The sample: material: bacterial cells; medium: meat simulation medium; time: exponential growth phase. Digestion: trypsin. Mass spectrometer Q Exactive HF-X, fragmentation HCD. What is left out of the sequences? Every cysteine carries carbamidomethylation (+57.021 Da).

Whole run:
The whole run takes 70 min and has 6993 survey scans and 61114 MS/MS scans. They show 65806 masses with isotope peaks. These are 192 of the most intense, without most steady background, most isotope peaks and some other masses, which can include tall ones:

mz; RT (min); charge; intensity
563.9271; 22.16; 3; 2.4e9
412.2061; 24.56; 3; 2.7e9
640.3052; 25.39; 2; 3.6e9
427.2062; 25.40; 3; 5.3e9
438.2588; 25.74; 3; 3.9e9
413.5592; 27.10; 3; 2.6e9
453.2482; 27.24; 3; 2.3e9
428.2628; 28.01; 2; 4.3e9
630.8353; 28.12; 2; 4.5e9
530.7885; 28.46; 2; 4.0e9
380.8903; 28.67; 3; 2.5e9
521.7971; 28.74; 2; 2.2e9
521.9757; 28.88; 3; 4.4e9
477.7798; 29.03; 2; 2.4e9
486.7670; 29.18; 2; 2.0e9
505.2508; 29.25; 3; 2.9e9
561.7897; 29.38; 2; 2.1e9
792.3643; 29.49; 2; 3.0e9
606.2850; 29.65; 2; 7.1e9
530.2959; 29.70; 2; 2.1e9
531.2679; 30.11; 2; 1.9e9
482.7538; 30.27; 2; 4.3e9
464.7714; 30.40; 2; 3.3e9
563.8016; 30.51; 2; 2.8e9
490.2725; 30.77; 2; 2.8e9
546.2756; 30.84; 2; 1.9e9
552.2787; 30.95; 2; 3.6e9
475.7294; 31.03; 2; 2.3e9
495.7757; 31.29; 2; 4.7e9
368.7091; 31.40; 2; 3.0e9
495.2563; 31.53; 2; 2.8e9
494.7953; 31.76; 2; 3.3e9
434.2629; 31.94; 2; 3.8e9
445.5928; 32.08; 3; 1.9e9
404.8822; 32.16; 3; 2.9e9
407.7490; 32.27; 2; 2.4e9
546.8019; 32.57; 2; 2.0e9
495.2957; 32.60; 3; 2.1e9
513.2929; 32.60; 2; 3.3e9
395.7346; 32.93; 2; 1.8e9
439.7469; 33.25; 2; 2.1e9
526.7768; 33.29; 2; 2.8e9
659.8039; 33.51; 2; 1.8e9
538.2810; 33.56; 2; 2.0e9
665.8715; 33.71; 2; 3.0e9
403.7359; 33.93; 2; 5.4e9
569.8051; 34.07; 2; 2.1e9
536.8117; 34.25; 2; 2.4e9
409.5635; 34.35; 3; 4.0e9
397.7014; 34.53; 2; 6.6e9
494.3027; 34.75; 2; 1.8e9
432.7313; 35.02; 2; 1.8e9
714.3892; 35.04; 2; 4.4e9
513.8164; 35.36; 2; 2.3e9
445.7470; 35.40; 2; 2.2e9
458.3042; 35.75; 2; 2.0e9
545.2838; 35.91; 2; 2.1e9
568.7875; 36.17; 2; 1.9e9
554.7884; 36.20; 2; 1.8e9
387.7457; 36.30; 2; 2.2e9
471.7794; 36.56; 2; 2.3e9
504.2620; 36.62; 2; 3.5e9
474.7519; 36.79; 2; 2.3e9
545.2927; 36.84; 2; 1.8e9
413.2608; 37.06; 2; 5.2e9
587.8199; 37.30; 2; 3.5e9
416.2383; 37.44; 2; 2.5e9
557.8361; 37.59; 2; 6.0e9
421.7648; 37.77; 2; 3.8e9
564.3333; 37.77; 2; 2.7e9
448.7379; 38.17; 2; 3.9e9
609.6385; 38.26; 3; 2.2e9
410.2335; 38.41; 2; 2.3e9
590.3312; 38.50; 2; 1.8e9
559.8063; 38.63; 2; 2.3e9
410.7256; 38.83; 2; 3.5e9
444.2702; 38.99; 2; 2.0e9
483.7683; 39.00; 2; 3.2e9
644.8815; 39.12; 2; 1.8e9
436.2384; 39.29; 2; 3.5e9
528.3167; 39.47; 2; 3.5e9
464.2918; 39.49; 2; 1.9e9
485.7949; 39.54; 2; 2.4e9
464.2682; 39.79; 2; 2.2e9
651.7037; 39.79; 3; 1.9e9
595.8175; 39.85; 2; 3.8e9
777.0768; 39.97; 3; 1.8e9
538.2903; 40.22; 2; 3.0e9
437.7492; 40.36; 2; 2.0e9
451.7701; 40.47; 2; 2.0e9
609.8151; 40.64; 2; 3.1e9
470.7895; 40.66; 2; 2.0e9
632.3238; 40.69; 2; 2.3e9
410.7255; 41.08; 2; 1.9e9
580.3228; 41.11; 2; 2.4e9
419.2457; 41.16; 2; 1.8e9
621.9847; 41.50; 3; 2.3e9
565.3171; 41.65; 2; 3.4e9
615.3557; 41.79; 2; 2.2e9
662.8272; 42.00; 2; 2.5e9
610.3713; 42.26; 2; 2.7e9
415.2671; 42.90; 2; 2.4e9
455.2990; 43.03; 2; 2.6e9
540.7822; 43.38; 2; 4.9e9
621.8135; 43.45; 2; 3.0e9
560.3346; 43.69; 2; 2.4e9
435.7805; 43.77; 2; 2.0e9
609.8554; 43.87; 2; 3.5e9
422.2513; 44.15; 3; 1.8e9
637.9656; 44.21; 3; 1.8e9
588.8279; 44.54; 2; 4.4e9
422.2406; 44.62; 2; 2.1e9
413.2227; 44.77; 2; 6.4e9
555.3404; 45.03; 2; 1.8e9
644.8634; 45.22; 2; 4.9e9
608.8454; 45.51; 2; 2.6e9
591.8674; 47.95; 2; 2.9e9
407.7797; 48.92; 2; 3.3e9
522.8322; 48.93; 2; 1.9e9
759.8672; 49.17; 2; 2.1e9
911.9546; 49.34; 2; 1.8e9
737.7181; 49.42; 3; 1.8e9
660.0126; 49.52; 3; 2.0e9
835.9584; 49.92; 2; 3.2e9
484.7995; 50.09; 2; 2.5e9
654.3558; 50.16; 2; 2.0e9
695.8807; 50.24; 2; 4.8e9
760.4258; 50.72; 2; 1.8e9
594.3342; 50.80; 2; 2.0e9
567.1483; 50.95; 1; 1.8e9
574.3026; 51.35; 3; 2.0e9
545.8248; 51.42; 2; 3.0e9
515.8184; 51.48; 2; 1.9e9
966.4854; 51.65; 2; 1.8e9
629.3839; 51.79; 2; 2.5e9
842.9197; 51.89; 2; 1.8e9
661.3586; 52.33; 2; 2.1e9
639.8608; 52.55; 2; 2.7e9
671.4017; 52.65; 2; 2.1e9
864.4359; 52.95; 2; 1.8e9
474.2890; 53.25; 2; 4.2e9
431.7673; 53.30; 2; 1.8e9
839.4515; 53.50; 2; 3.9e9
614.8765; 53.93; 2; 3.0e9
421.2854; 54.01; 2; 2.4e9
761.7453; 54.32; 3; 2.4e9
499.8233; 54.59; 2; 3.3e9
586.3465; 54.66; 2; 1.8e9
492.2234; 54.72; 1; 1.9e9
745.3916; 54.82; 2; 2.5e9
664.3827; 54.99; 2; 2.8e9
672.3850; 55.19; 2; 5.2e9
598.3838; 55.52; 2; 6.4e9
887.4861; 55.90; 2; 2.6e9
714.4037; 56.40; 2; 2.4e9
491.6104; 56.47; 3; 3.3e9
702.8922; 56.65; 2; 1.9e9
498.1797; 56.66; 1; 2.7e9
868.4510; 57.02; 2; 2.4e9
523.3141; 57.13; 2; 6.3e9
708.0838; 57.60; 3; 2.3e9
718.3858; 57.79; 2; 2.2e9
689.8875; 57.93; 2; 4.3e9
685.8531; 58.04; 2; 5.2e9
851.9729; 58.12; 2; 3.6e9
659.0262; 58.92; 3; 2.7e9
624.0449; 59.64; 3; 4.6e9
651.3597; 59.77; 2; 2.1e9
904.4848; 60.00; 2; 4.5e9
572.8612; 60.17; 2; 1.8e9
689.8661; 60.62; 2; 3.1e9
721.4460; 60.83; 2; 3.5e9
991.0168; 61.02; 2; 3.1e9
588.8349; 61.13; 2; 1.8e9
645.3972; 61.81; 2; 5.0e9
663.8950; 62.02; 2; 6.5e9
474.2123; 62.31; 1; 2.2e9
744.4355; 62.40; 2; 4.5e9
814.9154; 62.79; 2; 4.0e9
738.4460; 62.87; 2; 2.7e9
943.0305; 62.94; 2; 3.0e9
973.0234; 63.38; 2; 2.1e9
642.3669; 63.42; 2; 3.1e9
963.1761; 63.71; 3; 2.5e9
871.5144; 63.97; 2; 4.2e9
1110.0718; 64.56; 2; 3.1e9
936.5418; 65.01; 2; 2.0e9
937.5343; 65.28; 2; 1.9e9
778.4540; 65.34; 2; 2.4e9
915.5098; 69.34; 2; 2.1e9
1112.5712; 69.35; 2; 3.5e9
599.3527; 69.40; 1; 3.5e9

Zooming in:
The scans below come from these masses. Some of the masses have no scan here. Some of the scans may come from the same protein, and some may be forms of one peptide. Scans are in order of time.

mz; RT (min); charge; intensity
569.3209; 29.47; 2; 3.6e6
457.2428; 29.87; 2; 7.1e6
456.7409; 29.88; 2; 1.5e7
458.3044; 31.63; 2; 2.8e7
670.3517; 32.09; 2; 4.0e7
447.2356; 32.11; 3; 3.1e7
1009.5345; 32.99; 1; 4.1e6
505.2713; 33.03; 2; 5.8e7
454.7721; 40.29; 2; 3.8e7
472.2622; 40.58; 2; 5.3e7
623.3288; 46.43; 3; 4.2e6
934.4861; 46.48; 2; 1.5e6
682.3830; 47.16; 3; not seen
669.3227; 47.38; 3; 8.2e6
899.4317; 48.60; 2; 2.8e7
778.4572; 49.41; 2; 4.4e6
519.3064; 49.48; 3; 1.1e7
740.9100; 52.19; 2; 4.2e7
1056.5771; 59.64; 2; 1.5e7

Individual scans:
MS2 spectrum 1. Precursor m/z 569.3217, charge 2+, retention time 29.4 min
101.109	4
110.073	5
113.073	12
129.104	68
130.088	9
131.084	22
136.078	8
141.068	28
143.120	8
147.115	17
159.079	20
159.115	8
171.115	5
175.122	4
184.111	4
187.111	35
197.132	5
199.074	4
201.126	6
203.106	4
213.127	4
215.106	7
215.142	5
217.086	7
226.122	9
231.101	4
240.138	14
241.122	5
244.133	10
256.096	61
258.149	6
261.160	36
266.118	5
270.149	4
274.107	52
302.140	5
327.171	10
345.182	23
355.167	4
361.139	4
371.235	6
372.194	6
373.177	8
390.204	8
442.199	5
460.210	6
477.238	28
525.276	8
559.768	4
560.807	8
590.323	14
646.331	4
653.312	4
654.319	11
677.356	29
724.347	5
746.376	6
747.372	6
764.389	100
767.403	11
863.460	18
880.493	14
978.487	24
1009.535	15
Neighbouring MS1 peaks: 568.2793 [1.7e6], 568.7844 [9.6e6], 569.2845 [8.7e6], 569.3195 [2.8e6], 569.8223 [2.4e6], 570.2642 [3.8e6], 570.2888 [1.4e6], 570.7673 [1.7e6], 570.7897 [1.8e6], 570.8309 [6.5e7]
Ions assigned: 129.104 = y1-H2O | 261.160 = y2 | 863.460 = y7-NH3 | 147.115 = y1 | 1009.535 = y8 | 240.138 = b2-H2O | 880.493 = y7 | 767.403 = y6 | 654.319 = y5 | 244.133 = y2-NH3 | 130.088 = y1-NH3 | 560.807 = prec-NH3++ | 525.276 = y4 | 136.078 = imm Y | 258.149 = b2 | 371.235 = b3 | 241.122 = b2-NH3 | 101.109 = a1
Peptide call: KEIIETYNK (99%)
Looks chimeric with: GTDVSSLSENK, 2+, precursor 568.78. Ions: 159.079 = b2 | 274.107 = b3 | 373.177 = b4 | 390.204 = y3 | 460.210 = b5 | 477.238 = y4 | 590.323 = y5 | 677.356 = y6 | 764.389 = y7 | 978.487 = y9

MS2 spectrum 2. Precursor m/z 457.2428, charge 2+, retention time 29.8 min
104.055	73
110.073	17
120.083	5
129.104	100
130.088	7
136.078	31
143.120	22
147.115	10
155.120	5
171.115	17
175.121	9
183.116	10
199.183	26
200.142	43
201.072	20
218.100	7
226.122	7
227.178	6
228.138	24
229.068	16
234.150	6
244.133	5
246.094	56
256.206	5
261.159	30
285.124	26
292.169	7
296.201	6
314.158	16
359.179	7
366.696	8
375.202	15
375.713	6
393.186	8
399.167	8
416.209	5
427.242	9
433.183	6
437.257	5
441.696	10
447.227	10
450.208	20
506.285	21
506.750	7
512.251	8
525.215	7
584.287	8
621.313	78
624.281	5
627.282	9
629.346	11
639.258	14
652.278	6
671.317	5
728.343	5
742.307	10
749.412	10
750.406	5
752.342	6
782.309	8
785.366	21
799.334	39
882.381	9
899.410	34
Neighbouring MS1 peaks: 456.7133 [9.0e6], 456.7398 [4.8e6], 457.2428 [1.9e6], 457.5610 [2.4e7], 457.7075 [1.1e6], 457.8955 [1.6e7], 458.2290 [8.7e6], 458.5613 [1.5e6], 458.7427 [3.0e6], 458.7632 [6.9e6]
Ions assigned: 621.313 = y5 | 104.055 = imm M | 136.078 = imm Y | 506.285 = y4 | 375.202 = y6++ | 749.412 = y6 | 175.121 = y1 | 366.696 = y6-NH3++ | 292.169 = b2
Peptide call: YKDMLSR as its M+1 isotope (90%)

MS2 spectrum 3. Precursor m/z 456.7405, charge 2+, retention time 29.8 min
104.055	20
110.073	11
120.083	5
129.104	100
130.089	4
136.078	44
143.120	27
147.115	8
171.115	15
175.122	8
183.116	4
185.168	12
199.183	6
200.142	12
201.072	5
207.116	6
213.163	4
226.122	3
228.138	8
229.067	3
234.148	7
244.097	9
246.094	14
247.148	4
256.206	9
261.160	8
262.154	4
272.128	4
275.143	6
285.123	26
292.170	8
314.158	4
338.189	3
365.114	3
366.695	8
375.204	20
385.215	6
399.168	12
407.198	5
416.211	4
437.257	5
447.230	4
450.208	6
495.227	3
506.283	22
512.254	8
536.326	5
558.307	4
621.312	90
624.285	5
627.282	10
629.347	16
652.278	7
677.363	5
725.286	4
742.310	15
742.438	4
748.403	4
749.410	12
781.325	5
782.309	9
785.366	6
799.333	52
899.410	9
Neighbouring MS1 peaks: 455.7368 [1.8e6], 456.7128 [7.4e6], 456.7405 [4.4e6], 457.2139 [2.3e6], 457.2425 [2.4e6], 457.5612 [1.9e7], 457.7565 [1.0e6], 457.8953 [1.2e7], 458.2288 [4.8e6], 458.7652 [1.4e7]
Ions assigned: 621.312 = y5 | 136.078 = imm Y | 506.283 = y4 | 375.204 = y6++ | 104.055 = imm M | 749.410 = y6 | 175.122 = y1 | 292.170 = b2 | 366.695 = y6-NH3++ | 275.143 = b2-NH3 | 407.198 = b3 | 262.154 = y2
Peptide call: YKDMLSR (98%)
Looks chimeric with: LGDDLNHE, 2+, precursor 456.71. Ions: 171.115 = b2 | 285.123 = y2 | 399.168 = y3 | 512.254 = y4 | 627.282 = y5 | 742.310 = y6 | 799.333 = y7

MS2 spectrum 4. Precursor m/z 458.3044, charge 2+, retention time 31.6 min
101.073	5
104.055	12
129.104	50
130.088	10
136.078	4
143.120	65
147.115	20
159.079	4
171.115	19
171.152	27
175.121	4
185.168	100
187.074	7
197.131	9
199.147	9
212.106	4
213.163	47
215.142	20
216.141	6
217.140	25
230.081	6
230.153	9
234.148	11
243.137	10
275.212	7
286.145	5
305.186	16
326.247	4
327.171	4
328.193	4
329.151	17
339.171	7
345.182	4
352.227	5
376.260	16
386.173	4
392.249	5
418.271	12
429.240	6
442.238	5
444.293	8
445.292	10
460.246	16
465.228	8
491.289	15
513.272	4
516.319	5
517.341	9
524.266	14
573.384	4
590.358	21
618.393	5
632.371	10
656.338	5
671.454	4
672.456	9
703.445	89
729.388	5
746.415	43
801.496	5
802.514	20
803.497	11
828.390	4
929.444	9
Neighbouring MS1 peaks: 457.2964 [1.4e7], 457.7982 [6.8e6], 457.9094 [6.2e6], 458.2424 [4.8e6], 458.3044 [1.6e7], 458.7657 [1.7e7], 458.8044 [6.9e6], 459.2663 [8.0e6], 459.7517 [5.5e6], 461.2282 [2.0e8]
Ions assigned: 185.168 = a2 | 703.445 = y6 | 129.104 = y1-H2O | 213.163 = b2 | 590.358 = y5 | 147.115 = y1 | 802.514 = y7 | 376.260 = y3 | 491.289 = y4 | 130.088 = y1-NH3 | 275.212 = y2 | 429.240 = internal LVDT | 352.227 = y6++ | 328.193 = internal LVD | 345.182 = internal DTK | 326.247 = b3 | 327.171 = internal DTK-H2O
Peptide call: IVLVDTKK (99%)
Looks chimeric with: AVNDVIASK, 2+, precursor 458.77. Ions: 171.115 = b2 | 234.148 = y2 | 305.186 = y3 | 418.271 = y4 | 517.341 = y5 | 632.371 = y6 | 746.415 = y7

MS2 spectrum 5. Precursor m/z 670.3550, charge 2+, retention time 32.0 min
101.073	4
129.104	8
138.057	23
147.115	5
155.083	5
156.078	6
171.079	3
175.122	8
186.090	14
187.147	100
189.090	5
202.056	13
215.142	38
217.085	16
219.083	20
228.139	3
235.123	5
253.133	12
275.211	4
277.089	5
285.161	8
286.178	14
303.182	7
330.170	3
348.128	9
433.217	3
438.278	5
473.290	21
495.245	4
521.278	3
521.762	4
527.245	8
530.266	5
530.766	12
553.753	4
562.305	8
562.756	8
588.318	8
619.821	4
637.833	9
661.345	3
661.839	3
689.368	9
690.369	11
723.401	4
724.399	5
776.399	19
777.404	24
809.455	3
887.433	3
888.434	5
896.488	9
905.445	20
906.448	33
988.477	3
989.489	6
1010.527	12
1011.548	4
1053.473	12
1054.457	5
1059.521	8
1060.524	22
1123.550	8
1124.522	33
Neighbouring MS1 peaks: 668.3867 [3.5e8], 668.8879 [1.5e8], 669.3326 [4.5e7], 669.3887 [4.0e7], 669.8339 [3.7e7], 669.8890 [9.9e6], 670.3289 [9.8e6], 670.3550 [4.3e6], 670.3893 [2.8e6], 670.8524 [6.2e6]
Ions assigned: 217.085 = b2 | 1010.527 = y8 | 896.488 = y7 | 129.104 = y1-H2O | 562.305 = y9++ | 189.090 = a2 | 147.115 = y1 | 438.278 = y3 | 275.211 = y2 | 619.821 = y10++ | 661.839 = prec-NH3++ | 330.170 = b3 | 809.455 = y6 | 661.345 = prec-H2O++
Peptide call: TDLNSEEIYKK (90%)
Looks chimeric with: TIAM(ox)ESTDGLQR, 2+, precursor 669.33. Ions: 175.122 = y1 | 215.142 = b2 | 286.178 = b3 | 303.182 = y2 | 433.217 = b4 | 473.290 = y4 | 588.318 = y5 | 689.368 = y6 | 776.399 = y7 | 905.445 = y8

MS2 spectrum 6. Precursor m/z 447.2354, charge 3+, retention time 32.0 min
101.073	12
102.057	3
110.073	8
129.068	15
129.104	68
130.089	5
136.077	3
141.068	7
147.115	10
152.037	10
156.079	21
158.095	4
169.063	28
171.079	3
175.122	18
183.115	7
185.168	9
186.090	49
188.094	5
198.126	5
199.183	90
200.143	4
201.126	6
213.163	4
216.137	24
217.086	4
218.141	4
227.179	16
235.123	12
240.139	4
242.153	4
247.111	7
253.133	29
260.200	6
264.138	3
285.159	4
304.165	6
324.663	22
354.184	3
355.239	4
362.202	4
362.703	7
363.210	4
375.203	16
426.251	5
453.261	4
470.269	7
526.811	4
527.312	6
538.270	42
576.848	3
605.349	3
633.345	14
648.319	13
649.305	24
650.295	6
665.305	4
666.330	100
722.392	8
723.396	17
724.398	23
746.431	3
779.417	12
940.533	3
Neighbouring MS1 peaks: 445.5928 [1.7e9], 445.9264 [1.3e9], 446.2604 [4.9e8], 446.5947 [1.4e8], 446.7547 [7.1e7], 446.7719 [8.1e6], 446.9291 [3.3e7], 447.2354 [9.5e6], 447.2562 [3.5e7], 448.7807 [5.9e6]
Ions assigned: 666.330 = y5 | 538.270 = y4 | 649.305 = y5-NH3 | 324.663 = y5-H2O++ | 175.122 = y1 | 375.203 = y3 | 648.319 = y5-H2O | 101.073 = imm Q | 110.073 = imm H | 304.165 = y2 | 158.095 = y1-NH3 | 136.077 = imm Y | 102.057 = imm E
Peptide call: KYIHMQYAER as its M+1 isotope (75%)

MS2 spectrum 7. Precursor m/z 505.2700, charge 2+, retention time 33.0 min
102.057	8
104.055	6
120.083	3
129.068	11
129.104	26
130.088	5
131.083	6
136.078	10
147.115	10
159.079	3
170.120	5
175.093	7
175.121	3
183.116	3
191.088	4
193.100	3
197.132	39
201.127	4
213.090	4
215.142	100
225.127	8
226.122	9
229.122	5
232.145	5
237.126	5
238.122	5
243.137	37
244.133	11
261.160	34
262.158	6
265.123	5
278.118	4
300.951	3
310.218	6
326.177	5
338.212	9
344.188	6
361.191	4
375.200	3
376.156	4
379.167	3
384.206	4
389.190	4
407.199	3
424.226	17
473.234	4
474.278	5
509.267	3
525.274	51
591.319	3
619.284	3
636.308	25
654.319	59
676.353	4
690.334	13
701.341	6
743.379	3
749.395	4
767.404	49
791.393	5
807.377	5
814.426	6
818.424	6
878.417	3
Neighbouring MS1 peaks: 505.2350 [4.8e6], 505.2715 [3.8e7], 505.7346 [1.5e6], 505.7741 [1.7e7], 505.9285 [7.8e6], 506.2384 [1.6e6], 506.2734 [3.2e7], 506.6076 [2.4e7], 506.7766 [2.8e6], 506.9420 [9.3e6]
Relative to scan 1, this peptide measures about 128.10 Da lighter. The peaks in common include scan 1's y1, y2, y4, y5 and y6. Moved by the same mass: scan 1's b3 to 243.137 (b2 here).
Ions assigned: 215.142 = a2 | 654.319 = y5 | 525.274 = y4 | 767.404 = y6 | 243.137 = b2 | 261.160 = y2 | 129.104 = y1-H2O | 636.308 = y5-H2O | 424.226 = y3 | 244.133 = y2-NH3 | 136.078 = imm Y | 147.115 = y1 | 338.212 = b3-H2O | 225.127 = b2-H2O | 102.057 = a1 | 344.188 = internal IET | 237.126 = internal TY-CO | 130.088 = y1-NH3 | 326.177 = internal IET-H2O | 265.123 = internal TY | 384.206 = y6++ | 278.118 = internal YN | 749.395 = y6-H2O | 375.200 = y6-H2O++ | 407.199 = y3-NH3 | 379.167 = internal TYN
Peptide call: EIIETYNK (99%)
Looks chimeric with: MADAM(ox)IEGR, 2+, precursor 505.23. Ions: 175.121 = y1 | 232.145 = y2 | 361.191 = y3 | 474.278 = y4 | 807.377 = y7 | 878.417 = y8

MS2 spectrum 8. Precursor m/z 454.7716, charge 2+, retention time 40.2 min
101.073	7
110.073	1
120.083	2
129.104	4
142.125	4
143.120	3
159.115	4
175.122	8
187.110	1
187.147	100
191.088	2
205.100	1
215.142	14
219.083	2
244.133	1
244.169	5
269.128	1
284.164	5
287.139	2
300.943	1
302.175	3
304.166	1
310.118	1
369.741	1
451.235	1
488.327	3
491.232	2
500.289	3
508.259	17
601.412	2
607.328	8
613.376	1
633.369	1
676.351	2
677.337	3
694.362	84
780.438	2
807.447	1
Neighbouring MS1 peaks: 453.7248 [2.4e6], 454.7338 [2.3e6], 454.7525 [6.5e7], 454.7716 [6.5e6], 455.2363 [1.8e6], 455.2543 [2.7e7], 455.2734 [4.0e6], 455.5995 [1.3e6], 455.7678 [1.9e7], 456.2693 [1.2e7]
Ions assigned: 244.169 = y2 | 780.438 = y6 | 120.083 = imm F | 633.369 = y5
Peptide call: KFLFEPK (90%)

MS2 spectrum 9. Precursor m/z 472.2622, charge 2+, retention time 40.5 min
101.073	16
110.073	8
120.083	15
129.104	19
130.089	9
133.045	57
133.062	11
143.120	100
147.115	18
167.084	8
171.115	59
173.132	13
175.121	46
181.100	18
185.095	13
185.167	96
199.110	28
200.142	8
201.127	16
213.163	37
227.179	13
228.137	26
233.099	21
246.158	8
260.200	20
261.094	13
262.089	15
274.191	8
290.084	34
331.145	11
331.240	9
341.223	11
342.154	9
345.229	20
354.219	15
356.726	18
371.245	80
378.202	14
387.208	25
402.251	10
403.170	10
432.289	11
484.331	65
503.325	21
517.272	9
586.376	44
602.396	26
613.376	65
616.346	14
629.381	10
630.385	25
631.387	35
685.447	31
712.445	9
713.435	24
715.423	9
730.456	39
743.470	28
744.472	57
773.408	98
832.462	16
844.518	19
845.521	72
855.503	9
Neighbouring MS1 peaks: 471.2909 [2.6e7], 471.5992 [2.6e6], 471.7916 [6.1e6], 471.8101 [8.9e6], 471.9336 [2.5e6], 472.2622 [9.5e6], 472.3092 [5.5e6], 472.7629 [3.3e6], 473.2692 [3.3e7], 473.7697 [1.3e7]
Ions assigned: 143.120 = a2 | 773.408 = y6 | 371.245 = y3 | 484.331 = y4 | 613.376 = y5 | 171.115 = b2 | 133.045 = imm C(cam) | 175.121 = y1 | 387.208 = y6++ | 354.219 = y3-NH3 | 378.202 = y6-H2O++ | 331.145 = b3 | 403.170 = internal LCE | 274.191 = y2
Peptide call: GLCELPVR (99%)
Looks chimeric with: LVQVATALK, 2+, precursor 471.81. Ions: 147.115 = y1 | 213.163 = b2 | 260.200 = y2 | 331.240 = y3 | 341.223 = b3 | 432.289 = y4 | 503.325 = y5 | 602.396 = y6 | 730.456 = y7

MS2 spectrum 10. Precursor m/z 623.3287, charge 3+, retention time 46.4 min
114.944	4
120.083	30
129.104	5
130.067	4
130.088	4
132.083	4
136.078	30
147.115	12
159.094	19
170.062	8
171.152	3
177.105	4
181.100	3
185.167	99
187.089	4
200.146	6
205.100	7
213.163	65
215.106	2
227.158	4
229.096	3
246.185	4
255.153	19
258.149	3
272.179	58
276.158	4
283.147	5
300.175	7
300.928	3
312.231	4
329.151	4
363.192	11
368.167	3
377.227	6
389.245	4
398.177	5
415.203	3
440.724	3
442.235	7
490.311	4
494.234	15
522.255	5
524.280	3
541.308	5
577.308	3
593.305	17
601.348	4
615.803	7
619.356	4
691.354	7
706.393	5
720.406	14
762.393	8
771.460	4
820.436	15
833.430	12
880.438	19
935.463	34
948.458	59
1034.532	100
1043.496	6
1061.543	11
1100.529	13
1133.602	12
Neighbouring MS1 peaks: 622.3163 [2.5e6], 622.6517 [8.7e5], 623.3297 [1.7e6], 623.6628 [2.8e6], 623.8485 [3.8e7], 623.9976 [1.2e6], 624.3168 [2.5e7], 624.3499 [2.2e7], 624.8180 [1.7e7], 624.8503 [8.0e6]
Ions assigned: 820.436 = y15++ | 601.348 = y5 | 771.460 = y7 | 229.096 = b2
Peptide call: NNMTDIHASIGLAQINR (60%)

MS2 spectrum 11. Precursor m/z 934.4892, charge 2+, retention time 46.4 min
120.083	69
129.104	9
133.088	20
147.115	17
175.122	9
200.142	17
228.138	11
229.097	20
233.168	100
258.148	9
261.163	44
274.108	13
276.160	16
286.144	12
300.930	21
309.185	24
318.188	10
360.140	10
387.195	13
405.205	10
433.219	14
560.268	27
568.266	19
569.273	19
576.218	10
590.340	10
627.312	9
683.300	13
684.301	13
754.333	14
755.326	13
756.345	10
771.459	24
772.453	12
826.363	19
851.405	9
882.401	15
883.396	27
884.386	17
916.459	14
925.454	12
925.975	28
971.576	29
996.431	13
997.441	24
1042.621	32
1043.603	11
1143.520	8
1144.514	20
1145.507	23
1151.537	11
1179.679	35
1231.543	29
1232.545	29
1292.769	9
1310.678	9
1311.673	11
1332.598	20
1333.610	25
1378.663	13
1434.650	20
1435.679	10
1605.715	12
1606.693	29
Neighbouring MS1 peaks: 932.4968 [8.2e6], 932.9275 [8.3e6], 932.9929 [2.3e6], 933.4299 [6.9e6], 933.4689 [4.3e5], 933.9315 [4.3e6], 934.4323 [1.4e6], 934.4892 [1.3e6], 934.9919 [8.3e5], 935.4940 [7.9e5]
Ions assigned: 1179.679 = y11 | 1042.621 = y10 | 971.576 = y9 | 925.975 = prec-NH3++ | 771.459 = y7 | 229.097 = b2 | 826.363 = b7 | 576.218 = b5 | 360.140 = b3 | 590.340 = y11++ | 1292.769 = y12 | 175.122 = y1
Peptide call: NNMTDIHASIGLAQINR (99%)
Looks chimeric with: FLGDTTSFNGAADYEEK, 2+, precursor 932.93. Ions: 147.115 = y1 | 261.163 = b2 | 276.160 = y2 | 318.188 = b3 | 405.205 = y3 | 568.266 = y4 | 683.300 = y5 | 754.333 = y6 | 882.401 = y8 | 1143.520 = y10

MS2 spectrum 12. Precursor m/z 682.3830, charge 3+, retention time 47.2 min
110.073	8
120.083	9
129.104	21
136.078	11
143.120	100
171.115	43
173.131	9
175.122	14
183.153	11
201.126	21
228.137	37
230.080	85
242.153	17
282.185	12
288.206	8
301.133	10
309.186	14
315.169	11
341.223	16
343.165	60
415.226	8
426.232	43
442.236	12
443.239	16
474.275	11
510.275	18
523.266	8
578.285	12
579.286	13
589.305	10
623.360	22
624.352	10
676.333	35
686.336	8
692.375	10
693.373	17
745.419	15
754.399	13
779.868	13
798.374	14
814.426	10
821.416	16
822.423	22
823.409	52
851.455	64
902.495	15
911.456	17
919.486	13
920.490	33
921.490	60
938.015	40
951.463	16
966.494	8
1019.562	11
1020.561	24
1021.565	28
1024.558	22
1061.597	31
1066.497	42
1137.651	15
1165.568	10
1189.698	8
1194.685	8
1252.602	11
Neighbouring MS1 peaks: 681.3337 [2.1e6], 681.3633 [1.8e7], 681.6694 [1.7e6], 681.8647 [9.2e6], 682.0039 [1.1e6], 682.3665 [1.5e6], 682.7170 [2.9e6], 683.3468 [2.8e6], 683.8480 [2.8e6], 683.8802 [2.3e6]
Ions assigned: 143.120 = a2 | 851.455 = y7 | 426.232 = y7++ | 171.115 = b2 | 938.015 = y16++ | 1061.597 = y9 | 623.360 = y5 | 510.275 = y4 | 242.153 = b3 | 693.373 = b7 | 443.239 = internal PMLT | 902.495 = y15++ | 745.419 = y12++ | 175.122 = y1 | 754.399 = y6 | 136.078 = imm Y | 315.169 = internal TNV | 1189.698 = y10 | 110.073 = imm H | 1194.685 = b11
Peptide call: GIATNVHYKPLPMLTAYR (99%)
Looks chimeric with: LSVDQFSDGEIR, 2+, precursor 683.35. Ions: 201.126 = b2 | 288.206 = y2 | 415.226 = b4 | 474.275 = y4 | 589.305 = y5 | 676.333 = y6 | 823.409 = y7 | 951.463 = y8 | 1066.497 = y9 | 1165.568 = y10 | 1252.602 = y11

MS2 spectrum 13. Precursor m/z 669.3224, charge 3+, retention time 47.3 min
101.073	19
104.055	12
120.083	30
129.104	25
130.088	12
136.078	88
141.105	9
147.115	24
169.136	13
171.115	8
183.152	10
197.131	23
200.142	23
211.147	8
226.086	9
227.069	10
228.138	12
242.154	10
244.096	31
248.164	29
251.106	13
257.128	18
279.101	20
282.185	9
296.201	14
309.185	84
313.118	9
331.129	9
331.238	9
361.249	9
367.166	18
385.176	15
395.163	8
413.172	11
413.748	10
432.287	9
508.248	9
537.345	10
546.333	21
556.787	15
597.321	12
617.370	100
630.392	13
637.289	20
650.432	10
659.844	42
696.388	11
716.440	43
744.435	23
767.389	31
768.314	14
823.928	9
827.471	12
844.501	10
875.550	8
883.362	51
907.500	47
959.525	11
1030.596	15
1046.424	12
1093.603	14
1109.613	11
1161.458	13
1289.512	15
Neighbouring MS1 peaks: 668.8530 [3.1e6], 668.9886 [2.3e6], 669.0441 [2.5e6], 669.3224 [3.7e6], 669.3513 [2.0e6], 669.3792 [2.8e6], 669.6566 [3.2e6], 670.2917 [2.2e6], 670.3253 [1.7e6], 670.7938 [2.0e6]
Ions assigned: 617.370 = y6 | 136.078 = imm Y | 309.185 = y6++ | 883.362 = b7 | 716.440 = y7 | 244.096 = internal DQ | 248.164 = y2 | 129.104 = y1-H2O | 147.115 = y1 | 200.142 = internal QV-CO | 546.333 = y5 | 279.101 = internal DY | 637.289 = b5 | 101.073 = imm Q | 257.128 = internal ANA | 1289.512 = b10 | 251.106 = internal SY | 1161.458 = b9 | 104.055 = imm M | 1046.424 = b8 | 228.138 = internal QV | 130.088 = y1-NH3 | 827.471 = y8-NH3 | 959.525 = y9 | 844.501 = y8 | 413.748 = y8-H2O++ | 361.249 = y3 | 432.287 = y4 | 508.248 = b4 | 171.115 = internal VA
Peptide call: KESYEMDYDQVANAITK as its M+1 isotope (99%)

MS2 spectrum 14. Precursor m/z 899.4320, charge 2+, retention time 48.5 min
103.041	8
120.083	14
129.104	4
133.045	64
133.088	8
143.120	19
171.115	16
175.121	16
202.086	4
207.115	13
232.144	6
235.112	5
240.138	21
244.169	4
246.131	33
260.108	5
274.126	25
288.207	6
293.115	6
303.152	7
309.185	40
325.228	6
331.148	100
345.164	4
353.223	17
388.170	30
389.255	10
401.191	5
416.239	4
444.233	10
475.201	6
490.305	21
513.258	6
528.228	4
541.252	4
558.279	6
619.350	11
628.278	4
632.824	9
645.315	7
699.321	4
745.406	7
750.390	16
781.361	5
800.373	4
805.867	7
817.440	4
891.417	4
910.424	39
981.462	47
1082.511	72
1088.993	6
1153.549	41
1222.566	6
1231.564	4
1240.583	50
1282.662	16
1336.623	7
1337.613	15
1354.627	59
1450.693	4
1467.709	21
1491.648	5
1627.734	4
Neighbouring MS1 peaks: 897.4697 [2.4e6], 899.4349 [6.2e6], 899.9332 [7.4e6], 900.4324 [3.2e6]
Ions assigned: 331.148 = b3 | 1082.511 = y9 | 133.045 = imm C(cam) | 1354.627 = y12 | 1240.583 = y11 | 981.462 = y8 | 1153.549 = y10 | 910.424 = y7 | 246.131 = internal CL-CO | 388.170 = internal CLN | 274.126 = internal CL | 1467.709 = y13 | 490.305 = y4 | 143.120 = a2 | 171.115 = b2 | 175.121 = y1 | 750.390 = y6 | 619.350 = y5 | 444.233 = b4 | 389.255 = y3 | 303.152 = a3 | 805.867 = y14-NH3++ | 645.315 = b6 | 1336.623 = y12-H2O | 288.207 = y2 | 475.201 = internal CLNS | 558.279 = b5 | 1222.566 = y11-H2O | 260.108 = internal VC | 1450.693 = y13-NH3 | 699.321 = b7-NH3 | 202.086 = internal NS | 800.373 = b8-NH3 | 1627.734 = y14 | 416.239 = a4 | 541.252 = b5-NH3
Peptide call: AVCLNSATACMETTLR (99%)

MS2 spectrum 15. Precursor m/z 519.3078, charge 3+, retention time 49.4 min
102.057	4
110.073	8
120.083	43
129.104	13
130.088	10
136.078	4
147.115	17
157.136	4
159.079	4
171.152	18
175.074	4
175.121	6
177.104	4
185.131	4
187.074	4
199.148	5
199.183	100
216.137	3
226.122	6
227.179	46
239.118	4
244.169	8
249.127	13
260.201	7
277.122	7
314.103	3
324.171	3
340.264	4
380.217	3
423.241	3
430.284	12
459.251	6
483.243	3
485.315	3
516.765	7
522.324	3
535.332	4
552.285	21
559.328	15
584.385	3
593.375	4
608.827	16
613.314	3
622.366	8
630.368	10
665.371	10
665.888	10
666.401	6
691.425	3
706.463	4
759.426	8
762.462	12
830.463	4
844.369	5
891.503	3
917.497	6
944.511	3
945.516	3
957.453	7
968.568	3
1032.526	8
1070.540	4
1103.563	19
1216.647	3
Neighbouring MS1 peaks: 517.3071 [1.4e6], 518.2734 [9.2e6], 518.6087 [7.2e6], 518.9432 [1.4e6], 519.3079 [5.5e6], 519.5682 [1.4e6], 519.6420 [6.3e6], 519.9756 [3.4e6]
Ions assigned: 199.183 = a2 | 227.179 = b2 | 120.083 = imm F | 552.285 = y11++ | 1103.563 = y11 | 147.115 = y1 | 608.827 = y12++ | 129.104 = y1-H2O | 130.088 = y1-NH3 | 665.371 = y13++ | 622.366 = y6 | 759.426 = y7 | 1032.526 = y10 | 110.073 = imm H | 260.201 = y2 | 516.765 = y10++ | 459.251 = y9++ | 917.497 = y9 | 187.074 = internal AD | 159.079 = internal SA | 185.131 = internal IA | 157.136 = internal IA-CO | 830.463 = y8 | 340.264 = b3 | 535.332 = y5 | 380.217 = y7++ | 1216.647 = y12
Peptide call: IIIIADSAHSFGAIK (99%)
Looks chimeric with: SKLGVVVVSHVPQIAEGVVR, 4+, precursor 519.07. Ions: 175.121 = y1 | 216.137 = b2 | 430.284 = y4 | 485.315 = b5 | 559.328 = y5 | 584.385 = b6 | 630.368 = y6 | 968.568 = y9

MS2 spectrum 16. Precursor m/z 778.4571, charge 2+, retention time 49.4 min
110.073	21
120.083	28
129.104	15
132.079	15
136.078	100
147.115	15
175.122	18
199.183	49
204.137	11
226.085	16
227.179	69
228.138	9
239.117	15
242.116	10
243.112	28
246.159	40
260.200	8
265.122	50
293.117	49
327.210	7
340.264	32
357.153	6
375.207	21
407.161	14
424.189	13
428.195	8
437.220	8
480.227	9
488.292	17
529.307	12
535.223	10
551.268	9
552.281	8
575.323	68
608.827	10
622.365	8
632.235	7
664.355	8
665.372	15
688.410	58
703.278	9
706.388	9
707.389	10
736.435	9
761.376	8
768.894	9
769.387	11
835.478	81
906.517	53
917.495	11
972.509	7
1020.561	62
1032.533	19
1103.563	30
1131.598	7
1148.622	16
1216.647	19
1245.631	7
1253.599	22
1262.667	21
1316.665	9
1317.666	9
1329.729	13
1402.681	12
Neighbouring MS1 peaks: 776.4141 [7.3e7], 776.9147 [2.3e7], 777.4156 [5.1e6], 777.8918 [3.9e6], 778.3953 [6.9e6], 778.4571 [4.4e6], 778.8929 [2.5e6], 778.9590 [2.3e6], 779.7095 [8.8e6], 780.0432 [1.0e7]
The same neutral mass as scan 15, at another charge and at about the same time. Recurring here: that scan's y6, y9, y10, y11, y11++, y12, y12++ and y13++.
Ions assigned: 227.179 = b2 | 199.183 = a2 | 340.264 = b3 | 1103.563 = y11 | 120.083 = imm F | 110.073 = imm H | 1216.647 = y12 | 1032.533 = y10 | 665.372 = y13++ | 147.115 = y1 | 129.104 = y1-H2O | 1329.729 = y13 | 917.495 = y9 | 608.827 = y12++ | 552.281 = y11++ | 260.200 = y2 | 622.365 = y6
Peptide call: IIIIADSAHSFGAIK (99%)

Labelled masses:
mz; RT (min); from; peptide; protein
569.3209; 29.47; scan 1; KEIIETYNK; Capsular biosynthesis protein (A0A7Z8G6P2)
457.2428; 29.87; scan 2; YKDMLSR as its M+1 isotope; Capsular biosynthesis protein (A0A7Z8G6P2)
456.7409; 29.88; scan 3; YKDMLSR; Capsular biosynthesis protein (A0A7Z8G6P2)
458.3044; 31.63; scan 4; IVLVDTKK; Capsular biosynthesis protein (A0A7Z8G6P2)
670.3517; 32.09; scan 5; TDLNSEEIYKK; Capsular biosynthesis protein (A0A7Z8G6P2)
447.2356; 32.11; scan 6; KYIHMQYAER as its M+1 isotope (uncertain); -
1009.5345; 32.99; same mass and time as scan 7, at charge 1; EIIETYNK; Capsular biosynthesis protein (A0A7Z8G6P2)
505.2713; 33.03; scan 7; EIIETYNK; Capsular biosynthesis protein (A0A7Z8G6P2)
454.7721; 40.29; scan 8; KFLFEPK; Capsular biosynthesis protein (A0A7Z8G6P2)
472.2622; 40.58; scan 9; GLCELPVR; Capsular biosynthesis protein (A0A7Z8G6P2)
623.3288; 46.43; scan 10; NNMTDIHASIGLAQINR (uncertain); Capsular biosynthesis protein (A0A7Z8G6P2), if the peptide is right
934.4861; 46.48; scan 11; NNMTDIHASIGLAQINR; Capsular biosynthesis protein (A0A7Z8G6P2)
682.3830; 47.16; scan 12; GIATNVHYKPLPMLTAYR; Capsular biosynthesis protein (A0A7Z8G6P2)
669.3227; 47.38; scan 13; KESYEMDYDQVANAITK as its M+1 isotope; Capsular biosynthesis protein (A0A7Z8G6P2)
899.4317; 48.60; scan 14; AVCLNSATACMETTLR; Capsular biosynthesis protein (A0A7Z8G6P2)
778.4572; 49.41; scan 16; IIIIADSAHSFGAIK; Capsular biosynthesis protein (A0A7Z8G6P2)
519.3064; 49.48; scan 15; IIIIADSAHSFGAIK; Capsular biosynthesis protein (A0A7Z8G6P2)
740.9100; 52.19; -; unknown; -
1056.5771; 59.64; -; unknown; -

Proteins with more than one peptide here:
- Scans 1, 2, 3, 4, 5, 7, 8, 9, 11, 12, 13, 14, 15 and 16: 12 peptides of Capsular biosynthesis protein (CKN69_01935, A0A7Z8G6P2). These scans cover residues 49-64, 95-118, 146-152, 162-176, 212-222, 255-278, 280-296 and 335-352 of its 397 residues. Scan 10 may belong here too.